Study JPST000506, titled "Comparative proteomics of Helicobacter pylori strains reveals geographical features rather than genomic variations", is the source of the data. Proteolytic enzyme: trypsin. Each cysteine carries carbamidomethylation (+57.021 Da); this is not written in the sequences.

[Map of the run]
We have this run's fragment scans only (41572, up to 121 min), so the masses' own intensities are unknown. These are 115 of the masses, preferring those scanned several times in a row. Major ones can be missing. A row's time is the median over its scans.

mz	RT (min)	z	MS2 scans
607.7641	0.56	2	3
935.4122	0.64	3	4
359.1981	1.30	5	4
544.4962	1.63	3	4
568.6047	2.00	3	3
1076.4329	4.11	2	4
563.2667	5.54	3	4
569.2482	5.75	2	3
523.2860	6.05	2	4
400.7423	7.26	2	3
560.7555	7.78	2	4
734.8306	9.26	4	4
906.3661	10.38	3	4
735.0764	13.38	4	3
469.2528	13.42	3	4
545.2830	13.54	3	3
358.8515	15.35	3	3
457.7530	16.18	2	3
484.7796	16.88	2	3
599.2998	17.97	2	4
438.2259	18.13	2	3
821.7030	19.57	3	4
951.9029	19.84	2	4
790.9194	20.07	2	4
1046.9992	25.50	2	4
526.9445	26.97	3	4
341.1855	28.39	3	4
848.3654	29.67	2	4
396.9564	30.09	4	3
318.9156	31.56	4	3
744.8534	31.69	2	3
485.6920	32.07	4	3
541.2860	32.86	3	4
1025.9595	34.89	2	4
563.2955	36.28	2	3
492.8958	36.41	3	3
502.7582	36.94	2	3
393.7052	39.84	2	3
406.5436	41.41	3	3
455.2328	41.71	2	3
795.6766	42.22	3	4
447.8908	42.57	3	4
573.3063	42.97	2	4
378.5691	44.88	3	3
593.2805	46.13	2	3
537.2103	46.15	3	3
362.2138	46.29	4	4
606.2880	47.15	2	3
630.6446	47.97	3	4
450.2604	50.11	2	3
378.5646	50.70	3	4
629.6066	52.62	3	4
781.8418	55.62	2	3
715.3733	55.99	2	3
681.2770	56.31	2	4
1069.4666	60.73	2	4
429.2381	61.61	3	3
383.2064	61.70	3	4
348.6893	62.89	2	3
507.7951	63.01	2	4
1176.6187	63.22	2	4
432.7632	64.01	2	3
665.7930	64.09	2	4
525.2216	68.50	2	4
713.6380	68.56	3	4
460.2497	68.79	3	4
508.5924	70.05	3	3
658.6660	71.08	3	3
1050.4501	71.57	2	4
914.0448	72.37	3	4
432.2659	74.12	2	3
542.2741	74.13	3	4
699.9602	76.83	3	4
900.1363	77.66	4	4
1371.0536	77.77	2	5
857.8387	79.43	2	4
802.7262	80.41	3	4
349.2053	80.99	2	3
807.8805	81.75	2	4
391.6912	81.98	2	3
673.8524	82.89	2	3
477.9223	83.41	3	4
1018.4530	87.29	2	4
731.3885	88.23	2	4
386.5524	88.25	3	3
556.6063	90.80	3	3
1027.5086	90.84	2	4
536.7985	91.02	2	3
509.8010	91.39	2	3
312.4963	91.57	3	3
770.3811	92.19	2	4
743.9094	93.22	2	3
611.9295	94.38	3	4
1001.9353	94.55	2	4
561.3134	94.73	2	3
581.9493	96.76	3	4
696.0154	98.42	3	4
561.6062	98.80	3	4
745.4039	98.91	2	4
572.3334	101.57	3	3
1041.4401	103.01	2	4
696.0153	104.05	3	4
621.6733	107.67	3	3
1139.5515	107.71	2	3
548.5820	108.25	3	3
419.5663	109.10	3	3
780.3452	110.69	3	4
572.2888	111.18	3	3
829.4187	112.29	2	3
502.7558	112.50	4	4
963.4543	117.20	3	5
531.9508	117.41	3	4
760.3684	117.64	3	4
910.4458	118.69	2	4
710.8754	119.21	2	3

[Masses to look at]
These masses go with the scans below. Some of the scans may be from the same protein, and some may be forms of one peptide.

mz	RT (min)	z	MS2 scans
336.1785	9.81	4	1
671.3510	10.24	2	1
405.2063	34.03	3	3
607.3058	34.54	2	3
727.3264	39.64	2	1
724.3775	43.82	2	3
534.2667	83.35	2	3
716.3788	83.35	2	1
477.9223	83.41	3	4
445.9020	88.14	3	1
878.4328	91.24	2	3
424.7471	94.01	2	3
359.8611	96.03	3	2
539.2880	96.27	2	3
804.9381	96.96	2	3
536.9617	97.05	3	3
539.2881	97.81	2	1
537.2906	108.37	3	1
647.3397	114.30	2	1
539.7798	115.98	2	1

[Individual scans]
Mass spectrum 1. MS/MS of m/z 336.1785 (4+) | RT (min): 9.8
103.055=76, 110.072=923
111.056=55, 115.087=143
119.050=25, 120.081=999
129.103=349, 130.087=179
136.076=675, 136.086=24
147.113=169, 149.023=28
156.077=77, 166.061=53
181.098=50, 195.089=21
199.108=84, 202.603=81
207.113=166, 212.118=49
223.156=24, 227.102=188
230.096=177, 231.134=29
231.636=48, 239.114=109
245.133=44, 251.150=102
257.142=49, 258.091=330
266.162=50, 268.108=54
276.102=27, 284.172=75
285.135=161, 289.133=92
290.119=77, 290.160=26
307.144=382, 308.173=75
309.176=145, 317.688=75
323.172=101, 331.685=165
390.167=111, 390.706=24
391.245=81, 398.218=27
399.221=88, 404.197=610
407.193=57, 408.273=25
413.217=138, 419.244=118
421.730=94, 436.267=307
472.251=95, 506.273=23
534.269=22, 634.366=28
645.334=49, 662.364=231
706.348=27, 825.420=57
What each peak is:
147.11,y_1+
307.14,y_2+
404.20,y_3+
202.60,y_3++
436.27,b_4+
662.36,b_6+
331.69,b_6++
825.42,b_7+
413.22,b_7++
129.10,y_1-H2O+
130.09,y_1-NH3+
289.13,y_2-H2O+
290.12,y_2-NH3+
419.24,b_4-NH3+
645.33,b_6-NH3+
323.17,b_6-NH3++
408.27,a_4+
634.37,a_6+
199.11,int(PE-CO)
223.16,int(IH-CO)
227.10,int(PE)
230.10,int(PC-CO)
251.15,int(IH)
258.09,int(PC)
308.17,int(GIH)
390.17,int(PEY)
110.07,immonium H
136.08,immonium Y
Top candidate: KGIHPEYIPCK (confidence 0.90)
From: Large ribosomal subunit protein bL31 (rpmE, P66185)

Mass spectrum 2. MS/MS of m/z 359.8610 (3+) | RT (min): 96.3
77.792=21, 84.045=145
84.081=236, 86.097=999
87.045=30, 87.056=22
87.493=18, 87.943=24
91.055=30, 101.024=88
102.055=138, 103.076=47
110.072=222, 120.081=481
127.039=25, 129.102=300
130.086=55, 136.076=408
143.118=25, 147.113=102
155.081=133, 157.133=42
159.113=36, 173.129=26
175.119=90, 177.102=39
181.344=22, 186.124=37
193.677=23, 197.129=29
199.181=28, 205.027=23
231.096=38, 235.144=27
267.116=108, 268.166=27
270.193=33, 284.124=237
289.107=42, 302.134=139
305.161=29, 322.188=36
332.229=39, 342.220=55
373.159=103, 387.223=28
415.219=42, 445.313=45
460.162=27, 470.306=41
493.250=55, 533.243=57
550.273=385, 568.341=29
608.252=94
What each peak is:
175.12,y_1+
322.19,y_2+
493.25,y_4+
550.27,y_5+
302.13,b_3+
415.22,b_4+
305.16,y_2-NH3+
533.24,y_5-NH3+
155.08,b_2-H2O+
284.12,b_3-H2O+
387.22,a_4+
231.10,int(TE)
84.05,immonium E-H2O
86.10,immonium L/I
87.06,immonium N
102.06,immonium E
120.08,immonium F
Top candidate: ATEILGGNFR (confidence 0.99)
From: Fumarate hydratase class II (fumC, O25883)

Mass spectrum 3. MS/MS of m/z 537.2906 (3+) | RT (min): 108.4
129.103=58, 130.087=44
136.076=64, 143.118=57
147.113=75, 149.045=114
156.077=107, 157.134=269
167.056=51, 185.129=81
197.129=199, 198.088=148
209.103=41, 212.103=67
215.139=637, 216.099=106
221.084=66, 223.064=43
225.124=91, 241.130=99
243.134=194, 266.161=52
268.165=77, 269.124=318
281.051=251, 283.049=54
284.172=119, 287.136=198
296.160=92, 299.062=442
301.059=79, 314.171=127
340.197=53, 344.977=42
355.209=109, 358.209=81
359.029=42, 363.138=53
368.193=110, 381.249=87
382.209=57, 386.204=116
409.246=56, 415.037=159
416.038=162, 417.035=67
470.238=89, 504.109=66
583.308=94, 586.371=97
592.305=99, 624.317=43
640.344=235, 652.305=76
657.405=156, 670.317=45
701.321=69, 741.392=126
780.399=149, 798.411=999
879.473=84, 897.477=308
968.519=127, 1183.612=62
What each peak is:
147.11,y_1+
284.17,y_2+
355.21,y_3+
470.24,y_4+
640.34,y_6+
741.39,y_7+
798.41,y_8+
897.48,y_9+
968.52,y_10+
1183.61,y_13+
592.31,y_13++
243.13,b_2+
314.17,b_3+
129.10,y_1-H2O+
130.09,y_1-NH3+
266.16,y_2-H2O+
780.40,y_8-H2O+
879.47,y_9-H2O+
583.31,y_13-H2O++
225.12,b_2-H2O+
296.16,b_3-H2O+
409.25,b_4-H2O+
215.14,a_2+
157.13,int(LA-CO)
185.13,int(LA)
198.09,int(GGT-H2O)
209.10,int(AH)
216.10,int(GGT)
287.14,int(GGTA)
Top candidate: ELAIGGTAVGTGLN(+0.98)AHK (confidence 0.99)
From: Fumarate hydratase class II (fumC, O25883)

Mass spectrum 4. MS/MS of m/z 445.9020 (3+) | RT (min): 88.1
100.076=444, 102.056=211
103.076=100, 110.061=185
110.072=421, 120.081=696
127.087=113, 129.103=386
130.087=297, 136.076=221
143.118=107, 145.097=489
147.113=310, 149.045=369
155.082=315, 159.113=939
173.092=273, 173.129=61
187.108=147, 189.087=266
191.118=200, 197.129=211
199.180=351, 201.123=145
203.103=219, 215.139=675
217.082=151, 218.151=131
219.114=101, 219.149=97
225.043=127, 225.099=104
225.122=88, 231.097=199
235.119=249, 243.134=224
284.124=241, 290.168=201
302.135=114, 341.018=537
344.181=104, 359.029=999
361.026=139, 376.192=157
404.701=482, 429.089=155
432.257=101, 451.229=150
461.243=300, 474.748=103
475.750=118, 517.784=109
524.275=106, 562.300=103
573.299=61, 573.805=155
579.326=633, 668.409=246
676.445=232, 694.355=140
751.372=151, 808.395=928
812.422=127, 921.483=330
Against scan 2, this peptide measures about 258.12 Da heavier. The peaks in common include that scan's b_3+. Shifted by that mass: that scan's y_4+ to 751.37 (y_6+ here), y_5+ to 808.40 (y_7+ here).
What each peak is:
147.11,y_1+
432.26,y_3+
579.33,y_4+
290.17,y_4++
694.36,y_5+
751.37,y_6+
376.19,y_6++
808.40,y_7+
404.70,y_7++
921.48,y_8+
461.24,y_8++
517.78,y_9++
173.09,b_2+
302.14,b_3+
129.10,y_1-H2O+
130.09,y_1-NH3+
562.30,y_4-NH3+
573.30,y_10-H2O++
155.08,b_2-H2O+
284.12,b_3-H2O+
145.10,a_2+
344.18,int(TEI)
102.06,immonium E
120.08,immonium F
Top candidate: ATEILGGN(+0.98)FREK (confidence 0.99)
From: Fumarate hydratase class II (fumC, O25883)

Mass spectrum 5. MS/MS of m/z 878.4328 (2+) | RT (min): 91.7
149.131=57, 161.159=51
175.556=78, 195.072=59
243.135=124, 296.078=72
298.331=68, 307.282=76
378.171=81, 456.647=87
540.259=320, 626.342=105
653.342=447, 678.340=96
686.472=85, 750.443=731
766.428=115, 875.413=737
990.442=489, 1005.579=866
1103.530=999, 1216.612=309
What each peak is: nothing assigned
Top candidate: none found

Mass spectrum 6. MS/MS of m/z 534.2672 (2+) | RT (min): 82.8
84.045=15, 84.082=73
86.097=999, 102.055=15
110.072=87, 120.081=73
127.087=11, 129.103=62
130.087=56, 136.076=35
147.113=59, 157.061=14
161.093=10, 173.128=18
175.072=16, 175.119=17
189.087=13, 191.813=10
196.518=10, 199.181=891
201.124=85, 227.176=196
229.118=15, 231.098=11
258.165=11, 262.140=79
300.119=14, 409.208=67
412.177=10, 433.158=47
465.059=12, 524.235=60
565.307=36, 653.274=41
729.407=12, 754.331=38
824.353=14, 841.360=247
What each peak is:
147.11,y_1+
262.14,y_2+
409.21,y_3+
524.24,y_4+
653.27,y_5+
754.33,y_6+
841.36,y_7+
227.18,b_2+
129.10,y_1-H2O+
130.09,y_1-NH3+
412.18,y_7-H2O++
199.18,a_2+
161.09,int(ST-CO)
173.13,int(LS-CO)
189.09,int(ST)
201.12,int(LS)
231.10,int(TE)
433.16,int(STED)
84.05,immonium E-H2O
84.08,immonium K-NH3
86.10,immonium L/I
102.06,immonium E
120.08,immonium F
Top candidate: LLSTEDFDK (confidence 0.99)
From: a variant or close relative of Fumarate hydratase class II (fumC, O25883)

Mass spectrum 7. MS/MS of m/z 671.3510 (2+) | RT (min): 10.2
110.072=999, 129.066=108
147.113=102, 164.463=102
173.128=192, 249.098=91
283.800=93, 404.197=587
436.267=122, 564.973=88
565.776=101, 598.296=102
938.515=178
Same neutral mass as scan 1, at another charge and at about the same time. Shared peaks include that scan's b_4+, y_1+ and y_3+.
What each peak is:
147.11,y_1+
404.20,y_3+
436.27,b_4+
938.52,b_8+
598.30,b_10++
110.07,immonium H
Top candidate: KGIHPEYIPCK (confidence 0.85)
From: Large ribosomal subunit protein bL31 (rpmE, P66185)

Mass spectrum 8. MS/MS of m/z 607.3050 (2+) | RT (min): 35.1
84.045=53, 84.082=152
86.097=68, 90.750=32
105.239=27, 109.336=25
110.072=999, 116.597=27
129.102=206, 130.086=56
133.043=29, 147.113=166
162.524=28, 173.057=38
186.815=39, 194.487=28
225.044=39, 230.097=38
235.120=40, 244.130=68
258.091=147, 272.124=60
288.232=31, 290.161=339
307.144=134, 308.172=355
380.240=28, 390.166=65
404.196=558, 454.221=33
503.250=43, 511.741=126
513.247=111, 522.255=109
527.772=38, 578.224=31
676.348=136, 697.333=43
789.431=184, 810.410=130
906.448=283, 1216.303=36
Relative to scan 1, this peptide measures about 128.09 Da lighter. Shared peaks include scan 1's y_1+, y_2+ and y_3+. Shifted by that mass: scan 1's b_4+ to 308.17 (b_3+ here), b_7+ to 697.33 (b_6+ here).
What each peak is:
147.11,y_1+
307.14,y_2+
404.20,y_3+
906.45,y_7+
522.26,y_8++
308.17,b_3+
697.33,b_6+
810.41,b_7+
129.10,y_1-H2O+
130.09,y_1-NH3+
513.25,y_8-H2O++
290.16,b_3-H2O+
230.10,int(PC-CO)
235.12,int(HP)
258.09,int(PC)
390.17,int(PEY)
503.25,int(PEYI)
84.05,immonium E-H2O
84.08,immonium K-NH3
86.10,immonium L/I
110.07,immonium H
133.04,immonium C(cam)
Top candidate: GIHPEYIPCK (confidence 0.99)
From: Large ribosomal subunit protein bL31 (rpmE, P66185)

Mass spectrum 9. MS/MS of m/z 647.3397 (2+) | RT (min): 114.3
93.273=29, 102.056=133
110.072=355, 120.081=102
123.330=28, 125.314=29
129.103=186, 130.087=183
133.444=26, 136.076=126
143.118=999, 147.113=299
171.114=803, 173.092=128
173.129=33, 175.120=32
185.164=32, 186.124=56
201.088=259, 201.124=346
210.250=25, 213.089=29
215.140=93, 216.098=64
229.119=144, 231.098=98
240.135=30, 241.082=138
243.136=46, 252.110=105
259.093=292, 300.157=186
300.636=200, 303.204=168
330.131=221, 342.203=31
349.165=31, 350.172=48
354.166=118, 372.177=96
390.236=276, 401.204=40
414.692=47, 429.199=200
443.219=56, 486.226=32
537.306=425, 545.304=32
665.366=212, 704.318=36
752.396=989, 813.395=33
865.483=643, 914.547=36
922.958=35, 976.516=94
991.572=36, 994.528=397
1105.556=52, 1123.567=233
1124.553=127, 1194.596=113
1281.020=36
What each peak is:
147.11,y_1+
303.20,y_3+
390.24,y_4+
537.31,y_5+
665.37,y_6+
752.40,y_7+
865.48,y_8+
994.53,y_9+
1123.57,y_10+
1194.60,y_11+
171.11,b_2+
300.16,b_3+
429.20,b_4+
129.10,y_1-H2O+
130.09,y_1-NH3+
976.52,y_9-H2O+
1105.56,y_10-H2O+
143.12,a_2+
401.20,a_4+
173.09,int(AE-CO)
173.13,int(LS-CO)
201.09,int(AE)
201.12,int(LS)
215.14,int(EL-CO)
216.10,int(SQ)
231.10,int(EE-CO)
241.08,int(EE-H2O)
243.14,int(EL)
259.09,int(EE)
330.13,int(AEE)
354.17,int(EEL-H2O)
372.18,int(EEL)
102.06,immonium E
120.08,immonium F
Top candidate: VAEELSQFSGVK (confidence 0.99)
From: Fumarate hydratase class II (fumC, O25883)

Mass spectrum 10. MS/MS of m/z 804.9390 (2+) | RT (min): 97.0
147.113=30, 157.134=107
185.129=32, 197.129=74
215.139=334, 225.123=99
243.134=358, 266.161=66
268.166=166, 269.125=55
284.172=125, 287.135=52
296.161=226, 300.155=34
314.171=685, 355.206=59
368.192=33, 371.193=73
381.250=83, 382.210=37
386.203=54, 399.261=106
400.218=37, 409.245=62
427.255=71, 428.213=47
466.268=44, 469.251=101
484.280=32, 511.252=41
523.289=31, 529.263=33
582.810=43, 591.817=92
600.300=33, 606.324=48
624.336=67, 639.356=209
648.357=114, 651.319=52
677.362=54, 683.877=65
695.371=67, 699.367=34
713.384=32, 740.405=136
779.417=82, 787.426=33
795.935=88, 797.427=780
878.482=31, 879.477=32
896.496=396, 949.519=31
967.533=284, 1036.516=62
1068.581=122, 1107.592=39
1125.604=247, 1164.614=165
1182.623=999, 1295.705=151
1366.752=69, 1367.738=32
Against scan 3, the neutral mass is about 0.99 Da lighter. Recurring here: scan 3's b_2+, b_3+, y_1+, y_2+ and y_3+. Shifted by that mass: scan 3's y_4+ to 469.25, y_6+ to 639.36, y_7+ to 740.41, y_8+ to 797.43, y_9+ to 896.50.
What each peak is:
147.11,y_1+
284.17,y_2+
355.21,y_3+
469.25,y_4+
639.36,y_6+
740.41,y_7+
797.43,y_8+
896.50,y_9+
967.53,y_10+
1068.58,y_11+
1125.60,y_12+
1182.62,y_13+
591.82,y_13++
1295.71,y_14+
648.36,y_14++
1366.75,y_15+
683.88,y_15++
243.13,b_2+
314.17,b_3+
427.26,b_4+
484.28,b_5+
713.38,b_8+
266.16,y_2-H2O+
779.42,y_8-H2O+
878.48,y_9-H2O+
879.48,y_9-NH3+
949.52,y_10-H2O+
1107.59,y_12-H2O+
1164.61,y_13-H2O+
582.81,y_13-H2O++
225.12,b_2-H2O+
296.16,b_3-H2O+
409.25,b_4-H2O+
466.27,b_5-H2O+
523.29,b_6-H2O+
624.34,b_7-H2O+
695.37,b_8-H2O+
215.14,a_2+
399.26,a_4+
795.94,precursor-H2O++
157.13,int(LA-CO)
185.13,int(LA)
287.14,int(GGTA)
386.20,int(TGLN)
Top candidate: ELAIGGTAVGTGLNAHK (confidence 0.99)
From: Fumarate hydratase class II (fumC, O25883)

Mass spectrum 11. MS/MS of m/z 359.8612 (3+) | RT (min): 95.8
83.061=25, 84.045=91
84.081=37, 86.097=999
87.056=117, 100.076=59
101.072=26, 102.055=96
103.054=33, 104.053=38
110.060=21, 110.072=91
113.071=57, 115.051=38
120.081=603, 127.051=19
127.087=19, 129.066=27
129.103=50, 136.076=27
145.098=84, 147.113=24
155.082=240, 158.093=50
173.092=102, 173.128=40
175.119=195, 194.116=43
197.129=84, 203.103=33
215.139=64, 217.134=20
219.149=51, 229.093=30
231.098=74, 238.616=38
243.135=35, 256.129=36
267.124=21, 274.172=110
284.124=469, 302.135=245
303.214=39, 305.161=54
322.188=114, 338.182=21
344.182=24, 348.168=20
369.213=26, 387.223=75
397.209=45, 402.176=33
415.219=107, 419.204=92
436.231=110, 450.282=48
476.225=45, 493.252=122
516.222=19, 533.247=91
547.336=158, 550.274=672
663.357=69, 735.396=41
The same precursor as scan 2. Shared peaks include that scan's b_3+, b_4+, y_1+, y_2+, y_4+ and y_5+.
What each peak is:
175.12,y_1+
322.19,y_2+
436.23,y_3+
493.25,y_4+
550.27,y_5+
663.36,y_6+
173.09,b_2+
302.14,b_3+
415.22,b_4+
158.09,y_1-NH3+
305.16,y_2-NH3+
419.20,y_3-NH3+
476.23,y_4-NH3+
238.62,y_4-NH3++
533.25,y_5-NH3+
267.12,y_5-NH3++
155.08,b_2-H2O+
284.12,b_3-H2O+
397.21,b_4-H2O+
145.10,a_2+
387.22,a_4+
115.05,int(GG)
203.10,int(TE-CO)
215.14,int(EI-CO)
229.09,int(GGN)
231.10,int(TE)
243.14,int(EI)
344.18,int(TEI)
84.05,immonium E-H2O
86.10,immonium L/I
87.06,immonium N
102.06,immonium E
120.08,immonium F
Top candidate: ATEILGGNFR (confidence 0.99)
From: Fumarate hydratase class II (fumC, O25883)

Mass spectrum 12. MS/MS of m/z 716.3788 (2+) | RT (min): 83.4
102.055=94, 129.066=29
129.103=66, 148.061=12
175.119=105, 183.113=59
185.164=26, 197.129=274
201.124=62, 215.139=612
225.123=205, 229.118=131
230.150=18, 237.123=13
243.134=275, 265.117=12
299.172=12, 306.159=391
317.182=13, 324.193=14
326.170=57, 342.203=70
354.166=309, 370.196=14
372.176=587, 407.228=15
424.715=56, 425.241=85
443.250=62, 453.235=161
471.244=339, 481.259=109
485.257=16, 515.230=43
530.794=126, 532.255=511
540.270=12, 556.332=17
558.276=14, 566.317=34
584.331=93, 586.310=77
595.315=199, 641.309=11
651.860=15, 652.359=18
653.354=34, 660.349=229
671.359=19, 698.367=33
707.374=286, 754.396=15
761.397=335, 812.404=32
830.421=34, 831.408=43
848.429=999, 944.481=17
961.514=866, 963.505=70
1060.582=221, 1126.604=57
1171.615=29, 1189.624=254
What each peak is:
175.12,y_1+
306.16,y_2+
532.26,y_4+
660.35,y_5+
761.40,y_6+
848.43,y_7+
424.72,y_7++
961.51,y_8+
481.26,y_8++
1060.58,y_9+
530.79,y_9++
1189.62,y_10+
595.32,y_10++
651.86,y_11++
243.13,b_2+
372.18,b_3+
471.24,b_4+
584.33,b_5+
671.36,b_6+
1126.60,b_10+
515.23,y_4-NH3+
830.42,y_7-H2O+
831.41,y_7-NH3+
944.48,y_8-NH3+
1171.62,y_10-H2O+
586.31,y_10-H2O++
225.12,b_2-H2O+
354.17,b_3-H2O+
453.24,b_4-H2O+
566.32,b_5-H2O+
653.35,b_6-H2O+
754.40,b_7-H2O+
102.06,a_1+
215.14,a_2+
443.25,a_4+
556.33,a_5+
707.37,precursor-H2O++
183.11,int(LS-H2O)
201.12,int(LS)
229.12,int(EV)
230.15,int(TK)
299.17,int(STK-H2O)
317.18,int(STK)
324.19,int(IEV-H2O)
342.20,int(IEV)
652.36,y_11++ iso1
Top candidate: EIEVLSTKPEMR (confidence 0.99)
From: Large ribosomal subunit protein bL31 (rpmE, P66185)

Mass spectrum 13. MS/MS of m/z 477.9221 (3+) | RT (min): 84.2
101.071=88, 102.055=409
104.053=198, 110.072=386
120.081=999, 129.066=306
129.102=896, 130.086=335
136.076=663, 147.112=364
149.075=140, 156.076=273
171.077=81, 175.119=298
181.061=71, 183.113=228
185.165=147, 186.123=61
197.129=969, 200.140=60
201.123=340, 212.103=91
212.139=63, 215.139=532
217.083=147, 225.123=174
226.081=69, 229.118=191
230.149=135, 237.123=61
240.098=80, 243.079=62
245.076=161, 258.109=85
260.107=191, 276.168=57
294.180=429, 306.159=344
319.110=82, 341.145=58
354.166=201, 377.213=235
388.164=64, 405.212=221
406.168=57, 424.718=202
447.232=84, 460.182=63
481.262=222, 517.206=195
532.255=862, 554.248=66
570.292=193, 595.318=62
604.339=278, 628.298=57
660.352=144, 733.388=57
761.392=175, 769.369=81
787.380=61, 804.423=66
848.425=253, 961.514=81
Same neutral mass as scan 12, at another charge. Recurring here: scan 12's y_4+, y_5+, y_6+, y_7+, y_7++, y_8+, y_8++ and y_10++.
What each peak is:
175.12,y_1+
306.16,y_2+
532.26,y_4+
660.35,y_5+
761.39,y_6+
848.43,y_7+
424.72,y_7++
961.51,y_8+
481.26,y_8++
595.32,y_10++
225.12,b_2-H2O+
354.17,b_3-H2O+
102.06,a_1+
215.14,a_2+
104.05,immonium M
Top candidate: EIEVLSTKPEMR (confidence 0.99)
From: Large ribosomal subunit protein bL31 (rpmE, P66185)
Likely also present: FAGNYAAENLTTR (3+, m/z 476.57): y_2+ 276.17, y_3+ 377.21, y_5+ 604.34, y_6+ 733.39, y_7+ 804.42

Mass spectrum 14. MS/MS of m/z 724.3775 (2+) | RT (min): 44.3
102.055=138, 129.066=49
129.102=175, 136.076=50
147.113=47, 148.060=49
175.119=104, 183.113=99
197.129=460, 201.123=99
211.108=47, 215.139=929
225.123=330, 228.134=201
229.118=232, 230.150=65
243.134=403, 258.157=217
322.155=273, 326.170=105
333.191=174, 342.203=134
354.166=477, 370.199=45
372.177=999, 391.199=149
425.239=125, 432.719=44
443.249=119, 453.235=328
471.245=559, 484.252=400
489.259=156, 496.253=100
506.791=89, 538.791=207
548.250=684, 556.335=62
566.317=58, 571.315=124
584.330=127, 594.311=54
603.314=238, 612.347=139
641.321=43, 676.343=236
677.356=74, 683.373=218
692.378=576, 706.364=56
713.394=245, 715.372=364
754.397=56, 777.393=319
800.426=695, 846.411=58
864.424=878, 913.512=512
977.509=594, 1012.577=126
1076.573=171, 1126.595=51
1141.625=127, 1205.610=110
Against scan 13, this peptide measures about 16.00 Da heavier. Shared peaks include that scan's y_1+. Shifted by that mass: that scan's y_2+ to 322.16, y_4+ to 548.25, y_5+ to 676.34, y_6+ to 777.39, y_7+ to 864.42.
What each peak is:
175.12,y_1+
322.16,y_2+
548.25,y_4+
676.34,y_5+
777.39,y_6+
864.42,y_7+
432.72,y_7++
977.51,y_8+
489.26,y_8++
1076.57,y_9+
538.79,y_9++
1205.61,y_10+
603.31,y_10++
243.13,b_2+
372.18,b_3+
471.25,b_4+
584.33,b_5+
1126.60,b_10+
258.16,y_2-CH4SO+
484.25,y_4-CH4SO+
612.35,y_5-CH4SO+
713.39,y_6-CH4SO+
800.43,y_7-CH4SO+
846.41,y_7-H2O+
913.51,y_8-CH4SO+
1012.58,y_9-CH4SO+
506.79,y_9-CH4SO++
1141.63,y_10-CH4SO+
571.32,y_10-CH4SO++
594.31,y_10-H2O++
225.12,b_2-H2O+
354.17,b_3-H2O+
453.24,b_4-H2O+
566.32,b_5-H2O+
754.40,b_7-H2O+
102.06,a_1+
215.14,a_2+
443.25,a_4+
556.34,a_5+
692.38,precursor-CH4SO++
715.37,precursor-H2O++
183.11,int(LS-H2O)
201.12,int(LS)
211.11,int(EV-H2O)
229.12,int(EV)
230.15,int(TK)
342.20,int(IEV)
Top candidate: EIEVLSTKPEM(+15.99)R (confidence 0.99)
From: Large ribosomal subunit protein bL31 (rpmE, P66185)

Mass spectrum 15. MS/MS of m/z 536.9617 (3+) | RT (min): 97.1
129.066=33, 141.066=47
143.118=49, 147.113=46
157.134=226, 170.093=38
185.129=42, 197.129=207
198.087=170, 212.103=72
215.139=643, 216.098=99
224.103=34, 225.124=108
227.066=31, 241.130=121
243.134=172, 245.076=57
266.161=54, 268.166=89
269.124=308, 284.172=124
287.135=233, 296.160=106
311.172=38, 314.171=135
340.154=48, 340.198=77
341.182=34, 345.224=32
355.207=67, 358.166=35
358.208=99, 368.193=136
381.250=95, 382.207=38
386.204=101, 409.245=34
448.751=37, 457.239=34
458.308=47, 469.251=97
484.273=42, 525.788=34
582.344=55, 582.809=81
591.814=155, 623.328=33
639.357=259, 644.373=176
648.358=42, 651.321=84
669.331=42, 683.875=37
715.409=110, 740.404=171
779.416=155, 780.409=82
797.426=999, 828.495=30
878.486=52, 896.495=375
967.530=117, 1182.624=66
Same neutral mass as scan 10, in a different charge state and at about the same time. Shared peaks include scan 10's y_7+, y_8+, y_9+, y_10+, y_13+, y_13++, y_14++ and y_15++.
What each peak is:
147.11,y_1+
284.17,y_2+
355.21,y_3+
469.25,y_4+
639.36,y_6+
740.40,y_7+
797.43,y_8+
896.50,y_9+
448.75,y_9++
967.53,y_10+
1182.62,y_13+
591.81,y_13++
648.36,y_14++
683.88,y_15++
243.13,b_2+
314.17,b_3+
484.27,b_5+
266.16,y_2-H2O+
779.42,y_8-H2O+
878.49,y_9-H2O+
525.79,y_11-H2O++
582.81,y_13-H2O++
225.12,b_2-H2O+
296.16,b_3-H2O+
409.25,b_4-H2O+
215.14,a_2+
157.13,int(LA-CO)
185.13,int(LA)
198.09,int(GGT-H2O)
216.10,int(GGT)
287.14,int(GGTA)
386.20,int(TGLN)
Top candidate: ELAIGGTAVGTGLNAHK (confidence 0.99)
From: Fumarate hydratase class II (fumC, O25883)

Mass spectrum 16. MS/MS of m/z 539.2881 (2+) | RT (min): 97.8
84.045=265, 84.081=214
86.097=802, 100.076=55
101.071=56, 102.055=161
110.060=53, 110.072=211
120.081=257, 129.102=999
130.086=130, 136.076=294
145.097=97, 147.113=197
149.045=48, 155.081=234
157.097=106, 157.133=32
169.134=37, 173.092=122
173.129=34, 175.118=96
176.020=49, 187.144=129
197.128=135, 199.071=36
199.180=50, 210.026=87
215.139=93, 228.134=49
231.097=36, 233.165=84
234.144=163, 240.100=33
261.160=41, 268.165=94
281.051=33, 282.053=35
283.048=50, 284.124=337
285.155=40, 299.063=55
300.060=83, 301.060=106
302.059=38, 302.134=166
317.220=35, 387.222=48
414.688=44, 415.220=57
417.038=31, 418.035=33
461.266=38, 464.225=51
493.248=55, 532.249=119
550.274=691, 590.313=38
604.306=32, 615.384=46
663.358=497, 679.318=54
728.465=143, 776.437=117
The same neutral mass as scan 11, in a different charge state, but 2 min later. Shared peaks include scan 11's b_2+, b_3+, b_4+, y_1+, y_4+, y_5+ and y_6+.
What each peak is:
175.12,y_1+
493.25,y_4+
550.27,y_5+
663.36,y_6+
776.44,y_7+
173.09,b_2+
302.13,b_3+
415.22,b_4+
155.08,b_2-H2O+
284.12,b_3-H2O+
145.10,a_2+
387.22,a_4+
228.13,int(LGG)
231.10,int(TE)
84.05,immonium E-H2O
86.10,immonium L/I
102.06,immonium E
120.08,immonium F
Top candidate: ATEILGGNFR (confidence 0.99)
From: Fumarate hydratase class II (fumC, O25883)

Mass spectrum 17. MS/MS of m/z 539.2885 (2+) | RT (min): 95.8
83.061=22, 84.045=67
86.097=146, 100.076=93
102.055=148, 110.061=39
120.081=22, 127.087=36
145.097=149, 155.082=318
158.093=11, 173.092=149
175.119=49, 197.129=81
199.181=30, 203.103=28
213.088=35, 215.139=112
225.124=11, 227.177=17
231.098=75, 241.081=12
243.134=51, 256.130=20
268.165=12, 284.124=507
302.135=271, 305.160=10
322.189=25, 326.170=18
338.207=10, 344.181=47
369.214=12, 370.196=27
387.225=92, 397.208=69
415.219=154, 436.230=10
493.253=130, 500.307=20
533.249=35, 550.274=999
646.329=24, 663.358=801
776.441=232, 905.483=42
The same neutral mass as scan 11, at another charge and at about the same time. Shared peaks include that scan's b_3+, b_4+, y_1+, y_2+, y_3+, y_4+, y_5+ and y_6+.
What each peak is:
175.12,y_1+
322.19,y_2+
436.23,y_3+
493.25,y_4+
550.27,y_5+
663.36,y_6+
776.44,y_7+
905.48,y_8+
173.09,b_2+
302.14,b_3+
415.22,b_4+
158.09,y_1-NH3+
305.16,y_2-NH3+
533.25,y_5-NH3+
646.33,y_6-NH3+
155.08,b_2-H2O+
284.12,b_3-H2O+
397.21,b_4-H2O+
145.10,a_2+
387.23,a_4+
199.18,int(IL-CO)
203.10,int(TE-CO)
213.09,int(TE-H2O)
215.14,int(EI-CO)
225.12,int(EI-H2O)
227.18,int(IL)
231.10,int(TE)
243.13,int(EI)
326.17,int(TEI-H2O)
344.18,int(TEI)
84.05,immonium E-H2O
86.10,immonium L/I
102.06,immonium E
120.08,immonium F
Top candidate: ATEILGGNFR (confidence 0.99)
From: Fumarate hydratase class II (fumC, O25883)

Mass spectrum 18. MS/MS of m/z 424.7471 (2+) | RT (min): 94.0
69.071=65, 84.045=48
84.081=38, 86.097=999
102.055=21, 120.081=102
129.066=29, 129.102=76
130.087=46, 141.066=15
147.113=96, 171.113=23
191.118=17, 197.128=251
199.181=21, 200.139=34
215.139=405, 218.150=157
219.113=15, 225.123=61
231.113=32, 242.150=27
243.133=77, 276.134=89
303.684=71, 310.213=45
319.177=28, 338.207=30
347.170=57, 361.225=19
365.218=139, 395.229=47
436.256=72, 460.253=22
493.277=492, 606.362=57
What each peak is:
147.11,y_1+
218.15,y_2+
365.22,y_3+
436.26,y_4+
493.28,y_5+
606.36,y_6+
303.68,y_6++
243.13,b_2+
129.10,y_1-H2O+
130.09,y_1-NH3+
200.14,y_2-H2O+
225.12,b_2-H2O+
338.21,b_3-H2O+
395.23,b_4-H2O+
102.06,a_1+
215.14,a_2+
129.07,int(GA)
171.11,int(IG)
191.12,int(AF-CO)
219.11,int(AF)
242.15,int(IGA)
276.13,int(GAF)
347.17,int(GAFA)
84.05,immonium E-H2O
84.08,immonium K-NH3
86.10,immonium L/I
120.08,immonium F
Top candidate: ELIGAFAK (confidence 0.99)
From: Fumarate hydratase class II (fumC, O25883)

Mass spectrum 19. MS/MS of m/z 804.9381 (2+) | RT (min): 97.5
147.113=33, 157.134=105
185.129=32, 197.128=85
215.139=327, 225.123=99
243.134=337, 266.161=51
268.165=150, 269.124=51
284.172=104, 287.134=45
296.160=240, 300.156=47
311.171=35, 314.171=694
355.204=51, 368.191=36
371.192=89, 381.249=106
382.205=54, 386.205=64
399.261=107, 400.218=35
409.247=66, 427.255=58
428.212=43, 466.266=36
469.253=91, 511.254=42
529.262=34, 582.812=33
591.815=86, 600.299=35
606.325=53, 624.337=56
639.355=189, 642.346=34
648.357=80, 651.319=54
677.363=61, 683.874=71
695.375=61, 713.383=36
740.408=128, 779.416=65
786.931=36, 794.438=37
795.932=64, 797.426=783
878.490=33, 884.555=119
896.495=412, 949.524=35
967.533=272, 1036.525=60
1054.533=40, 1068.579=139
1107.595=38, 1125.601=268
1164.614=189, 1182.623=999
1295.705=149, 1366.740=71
Same neutral mass as scan 15, at another charge and at about the same time. Shared peaks include scan 15's y_7+, y_8+, y_9+, y_10+, y_13+, y_13++, y_14++ and y_15++.
What each peak is:
147.11,y_1+
284.17,y_2+
469.25,y_4+
639.36,y_6+
740.41,y_7+
797.43,y_8+
896.50,y_9+
967.53,y_10+
1068.58,y_11+
1125.60,y_12+
1182.62,y_13+
591.82,y_13++
1295.71,y_14+
648.36,y_14++
1366.74,y_15+
683.87,y_15++
243.13,b_2+
314.17,b_3+
427.26,b_4+
642.35,b_7+
713.38,b_8+
266.16,y_2-H2O+
779.42,y_8-H2O+
878.49,y_9-H2O+
949.52,y_10-H2O+
1107.60,y_12-H2O+
1164.61,y_13-H2O+
582.81,y_13-H2O++
225.12,b_2-H2O+
296.16,b_3-H2O+
409.25,b_4-H2O+
466.27,b_5-H2O+
624.34,b_7-H2O+
695.38,b_8-H2O+
794.44,b_9-H2O+
215.14,a_2+
399.26,a_4+
795.93,precursor-H2O++
157.13,int(LA-CO)
185.13,int(LA)
287.13,int(GGTA)
386.21,int(TGLN)
Top candidate: ELAIGGTAVGTGLNAHK (confidence 0.99)
From: Fumarate hydratase class II (fumC, O25883)

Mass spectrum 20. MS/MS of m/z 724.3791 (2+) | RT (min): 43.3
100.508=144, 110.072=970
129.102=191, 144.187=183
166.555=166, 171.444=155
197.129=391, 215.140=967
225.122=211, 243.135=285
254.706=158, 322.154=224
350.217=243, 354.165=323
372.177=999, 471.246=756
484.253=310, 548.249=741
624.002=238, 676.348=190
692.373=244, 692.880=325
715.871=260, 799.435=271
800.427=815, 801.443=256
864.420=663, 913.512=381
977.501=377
The same precursor as scan 14. The peaks in common include scan 14's b_2+, b_3+, b_4+, y_2+, y_4+, y_5+, y_7+ and y_8+.
What each peak is:
322.15,y_2+
548.25,y_4+
676.35,y_5+
864.42,y_7+
977.50,y_8+
243.14,b_2+
372.18,b_3+
471.25,b_4+
484.25,y_4-CH4SO+
800.43,y_7-CH4SO+
913.51,y_8-CH4SO+
225.12,b_2-H2O+
354.17,b_3-H2O+
215.14,a_2+
692.37,precursor-CH4SO++
715.87,precursor-NH3++
692.88,precursor-CH4SO++ iso1
Top candidate: EIEVLSTKPEM(+15.99)R (confidence 0.99)
From: Large ribosomal subunit protein bL31 (rpmE, P66185)

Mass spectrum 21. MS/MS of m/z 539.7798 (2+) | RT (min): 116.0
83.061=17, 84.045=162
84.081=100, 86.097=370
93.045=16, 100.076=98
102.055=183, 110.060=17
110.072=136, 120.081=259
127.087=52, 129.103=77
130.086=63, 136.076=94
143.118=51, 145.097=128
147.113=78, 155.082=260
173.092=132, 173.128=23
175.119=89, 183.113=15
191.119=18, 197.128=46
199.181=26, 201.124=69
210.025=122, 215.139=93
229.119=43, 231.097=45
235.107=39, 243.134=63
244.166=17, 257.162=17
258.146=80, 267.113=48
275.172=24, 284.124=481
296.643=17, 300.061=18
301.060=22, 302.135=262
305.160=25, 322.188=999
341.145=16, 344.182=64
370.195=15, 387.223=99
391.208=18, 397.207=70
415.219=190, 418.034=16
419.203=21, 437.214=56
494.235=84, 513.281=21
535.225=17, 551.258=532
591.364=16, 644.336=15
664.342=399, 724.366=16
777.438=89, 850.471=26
Against scan 17, this peptide measures about 0.98 Da heavier. Recurring here: that scan's b_2+, b_3+, b_4+, y_1+ and y_2+. Moved by the same mass: that scan's y_3+ to 437.21, y_4+ to 494.24, y_5+ to 551.26, y_6+ to 664.34.
What each peak is:
175.12,y_1+
322.19,y_2+
437.21,y_3+
494.24,y_4+
551.26,y_5+
664.34,y_6+
173.09,b_2+
302.14,b_3+
415.22,b_4+
305.16,y_2-NH3+
419.20,y_3-H2O+
155.08,b_2-H2O+
284.12,b_3-H2O+
397.21,b_4-H2O+
145.10,a_2+
387.22,a_4+
215.14,int(EI-CO)
231.10,int(TE)
243.13,int(EI)
344.18,int(TEI)
84.05,immonium E-H2O
86.10,immonium L/I
102.06,immonium E
120.08,immonium F
Top candidate: ATEILGGN(+0.98)FR (confidence 0.99)
From: Fumarate hydratase class II (fumC, O25883)

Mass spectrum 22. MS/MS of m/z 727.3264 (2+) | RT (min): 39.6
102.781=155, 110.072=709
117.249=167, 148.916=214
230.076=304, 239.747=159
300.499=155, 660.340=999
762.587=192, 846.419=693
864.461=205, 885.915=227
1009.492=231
What each peak is:
660.34,y_6+
846.42,y_7+
1009.49,y_8+
230.08,b_2+
Top candidate: NDSQYWGAQTQR (confidence 0.90)
From: Fumarate hydratase class II (fumC, O25883)

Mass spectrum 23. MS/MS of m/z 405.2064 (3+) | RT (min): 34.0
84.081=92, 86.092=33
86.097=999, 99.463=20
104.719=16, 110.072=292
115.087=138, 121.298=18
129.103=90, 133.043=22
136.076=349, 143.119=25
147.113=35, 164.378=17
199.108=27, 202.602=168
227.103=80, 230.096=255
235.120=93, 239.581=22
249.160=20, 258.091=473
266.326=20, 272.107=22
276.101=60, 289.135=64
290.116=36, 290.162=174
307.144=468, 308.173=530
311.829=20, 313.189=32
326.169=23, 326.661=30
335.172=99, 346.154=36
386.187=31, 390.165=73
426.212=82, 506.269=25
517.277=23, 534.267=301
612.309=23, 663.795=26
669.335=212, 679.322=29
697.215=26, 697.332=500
Same neutral mass as scan 8, in a different charge state. Shared peaks include that scan's b_3+, b_6+, y_1+ and y_2+.
What each peak is:
147.11,y_1+
307.14,y_2+
202.60,y_3++
517.28,y_4+
308.17,b_3+
534.27,b_5+
697.33,b_6+
129.10,y_1-H2O+
289.14,y_2-H2O+
290.12,y_2-NH3+
386.19,y_3-H2O+
290.16,b_3-H2O+
679.32,b_6-H2O+
143.12,a_2+
506.27,a_5+
669.34,a_6+
199.11,int(PE-CO)
227.10,int(PE)
230.10,int(PC-CO)
235.12,int(HP)
258.09,int(PC)
390.17,int(PEY)
84.08,immonium K-NH3
86.10,immonium L/I
110.07,immonium H
133.04,immonium C(cam)
136.08,immonium Y
Top candidate: GIHPEYIPCK (confidence 0.99)
From: Large ribosomal subunit protein bL31 (rpmE, P66185)

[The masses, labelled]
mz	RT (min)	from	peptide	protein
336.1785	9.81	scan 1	KGIHPEYIPCK	rpmE
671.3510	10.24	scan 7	KGIHPEYIPCK	rpmE
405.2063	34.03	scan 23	GIHPEYIPCK	rpmE
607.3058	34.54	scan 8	GIHPEYIPCK	rpmE
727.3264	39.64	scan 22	NDSQYWGAQTQR	fumC
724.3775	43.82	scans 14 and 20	EIEVLSTKPEM(+15.99)R	rpmE
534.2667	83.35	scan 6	LLSTEDFDK	a variant or close relative of fumC
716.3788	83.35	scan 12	EIEVLSTKPEMR	rpmE
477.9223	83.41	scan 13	EIEVLSTKPEMR	rpmE
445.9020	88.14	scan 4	ATEILGGN(+0.98)FREK	fumC
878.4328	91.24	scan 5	unknown	-
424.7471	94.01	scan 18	ELIGAFAK	fumC
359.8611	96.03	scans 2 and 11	ATEILGGNFR	fumC
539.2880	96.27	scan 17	ATEILGGNFR	fumC
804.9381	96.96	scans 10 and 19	ELAIGGTAVGTGLNAHK	fumC
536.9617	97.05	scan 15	ELAIGGTAVGTGLNAHK	fumC
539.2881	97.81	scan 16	ATEILGGNFR	fumC
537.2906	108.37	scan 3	ELAIGGTAVGTGLN(+0.98)AHK	fumC
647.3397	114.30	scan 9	VAEELSQFSGVK	fumC
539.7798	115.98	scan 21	ATEILGGN(+0.98)FR	fumC

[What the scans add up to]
- Scans 1, 7, 8, 12, 13, 14, 20 and 23: 3 peptides of Large ribosomal subunit protein bL31 (rpmE, P66185). These scans cover residues 3-13 and 22-33 of its 67 residues.
- Scans 2, 3, 4, 6, 9, 10, 11, 15, 16, 17, 18, 19, 21 and 22: 7 peptides of Fumarate hydratase class II (fumC, O25883) or of its close relatives.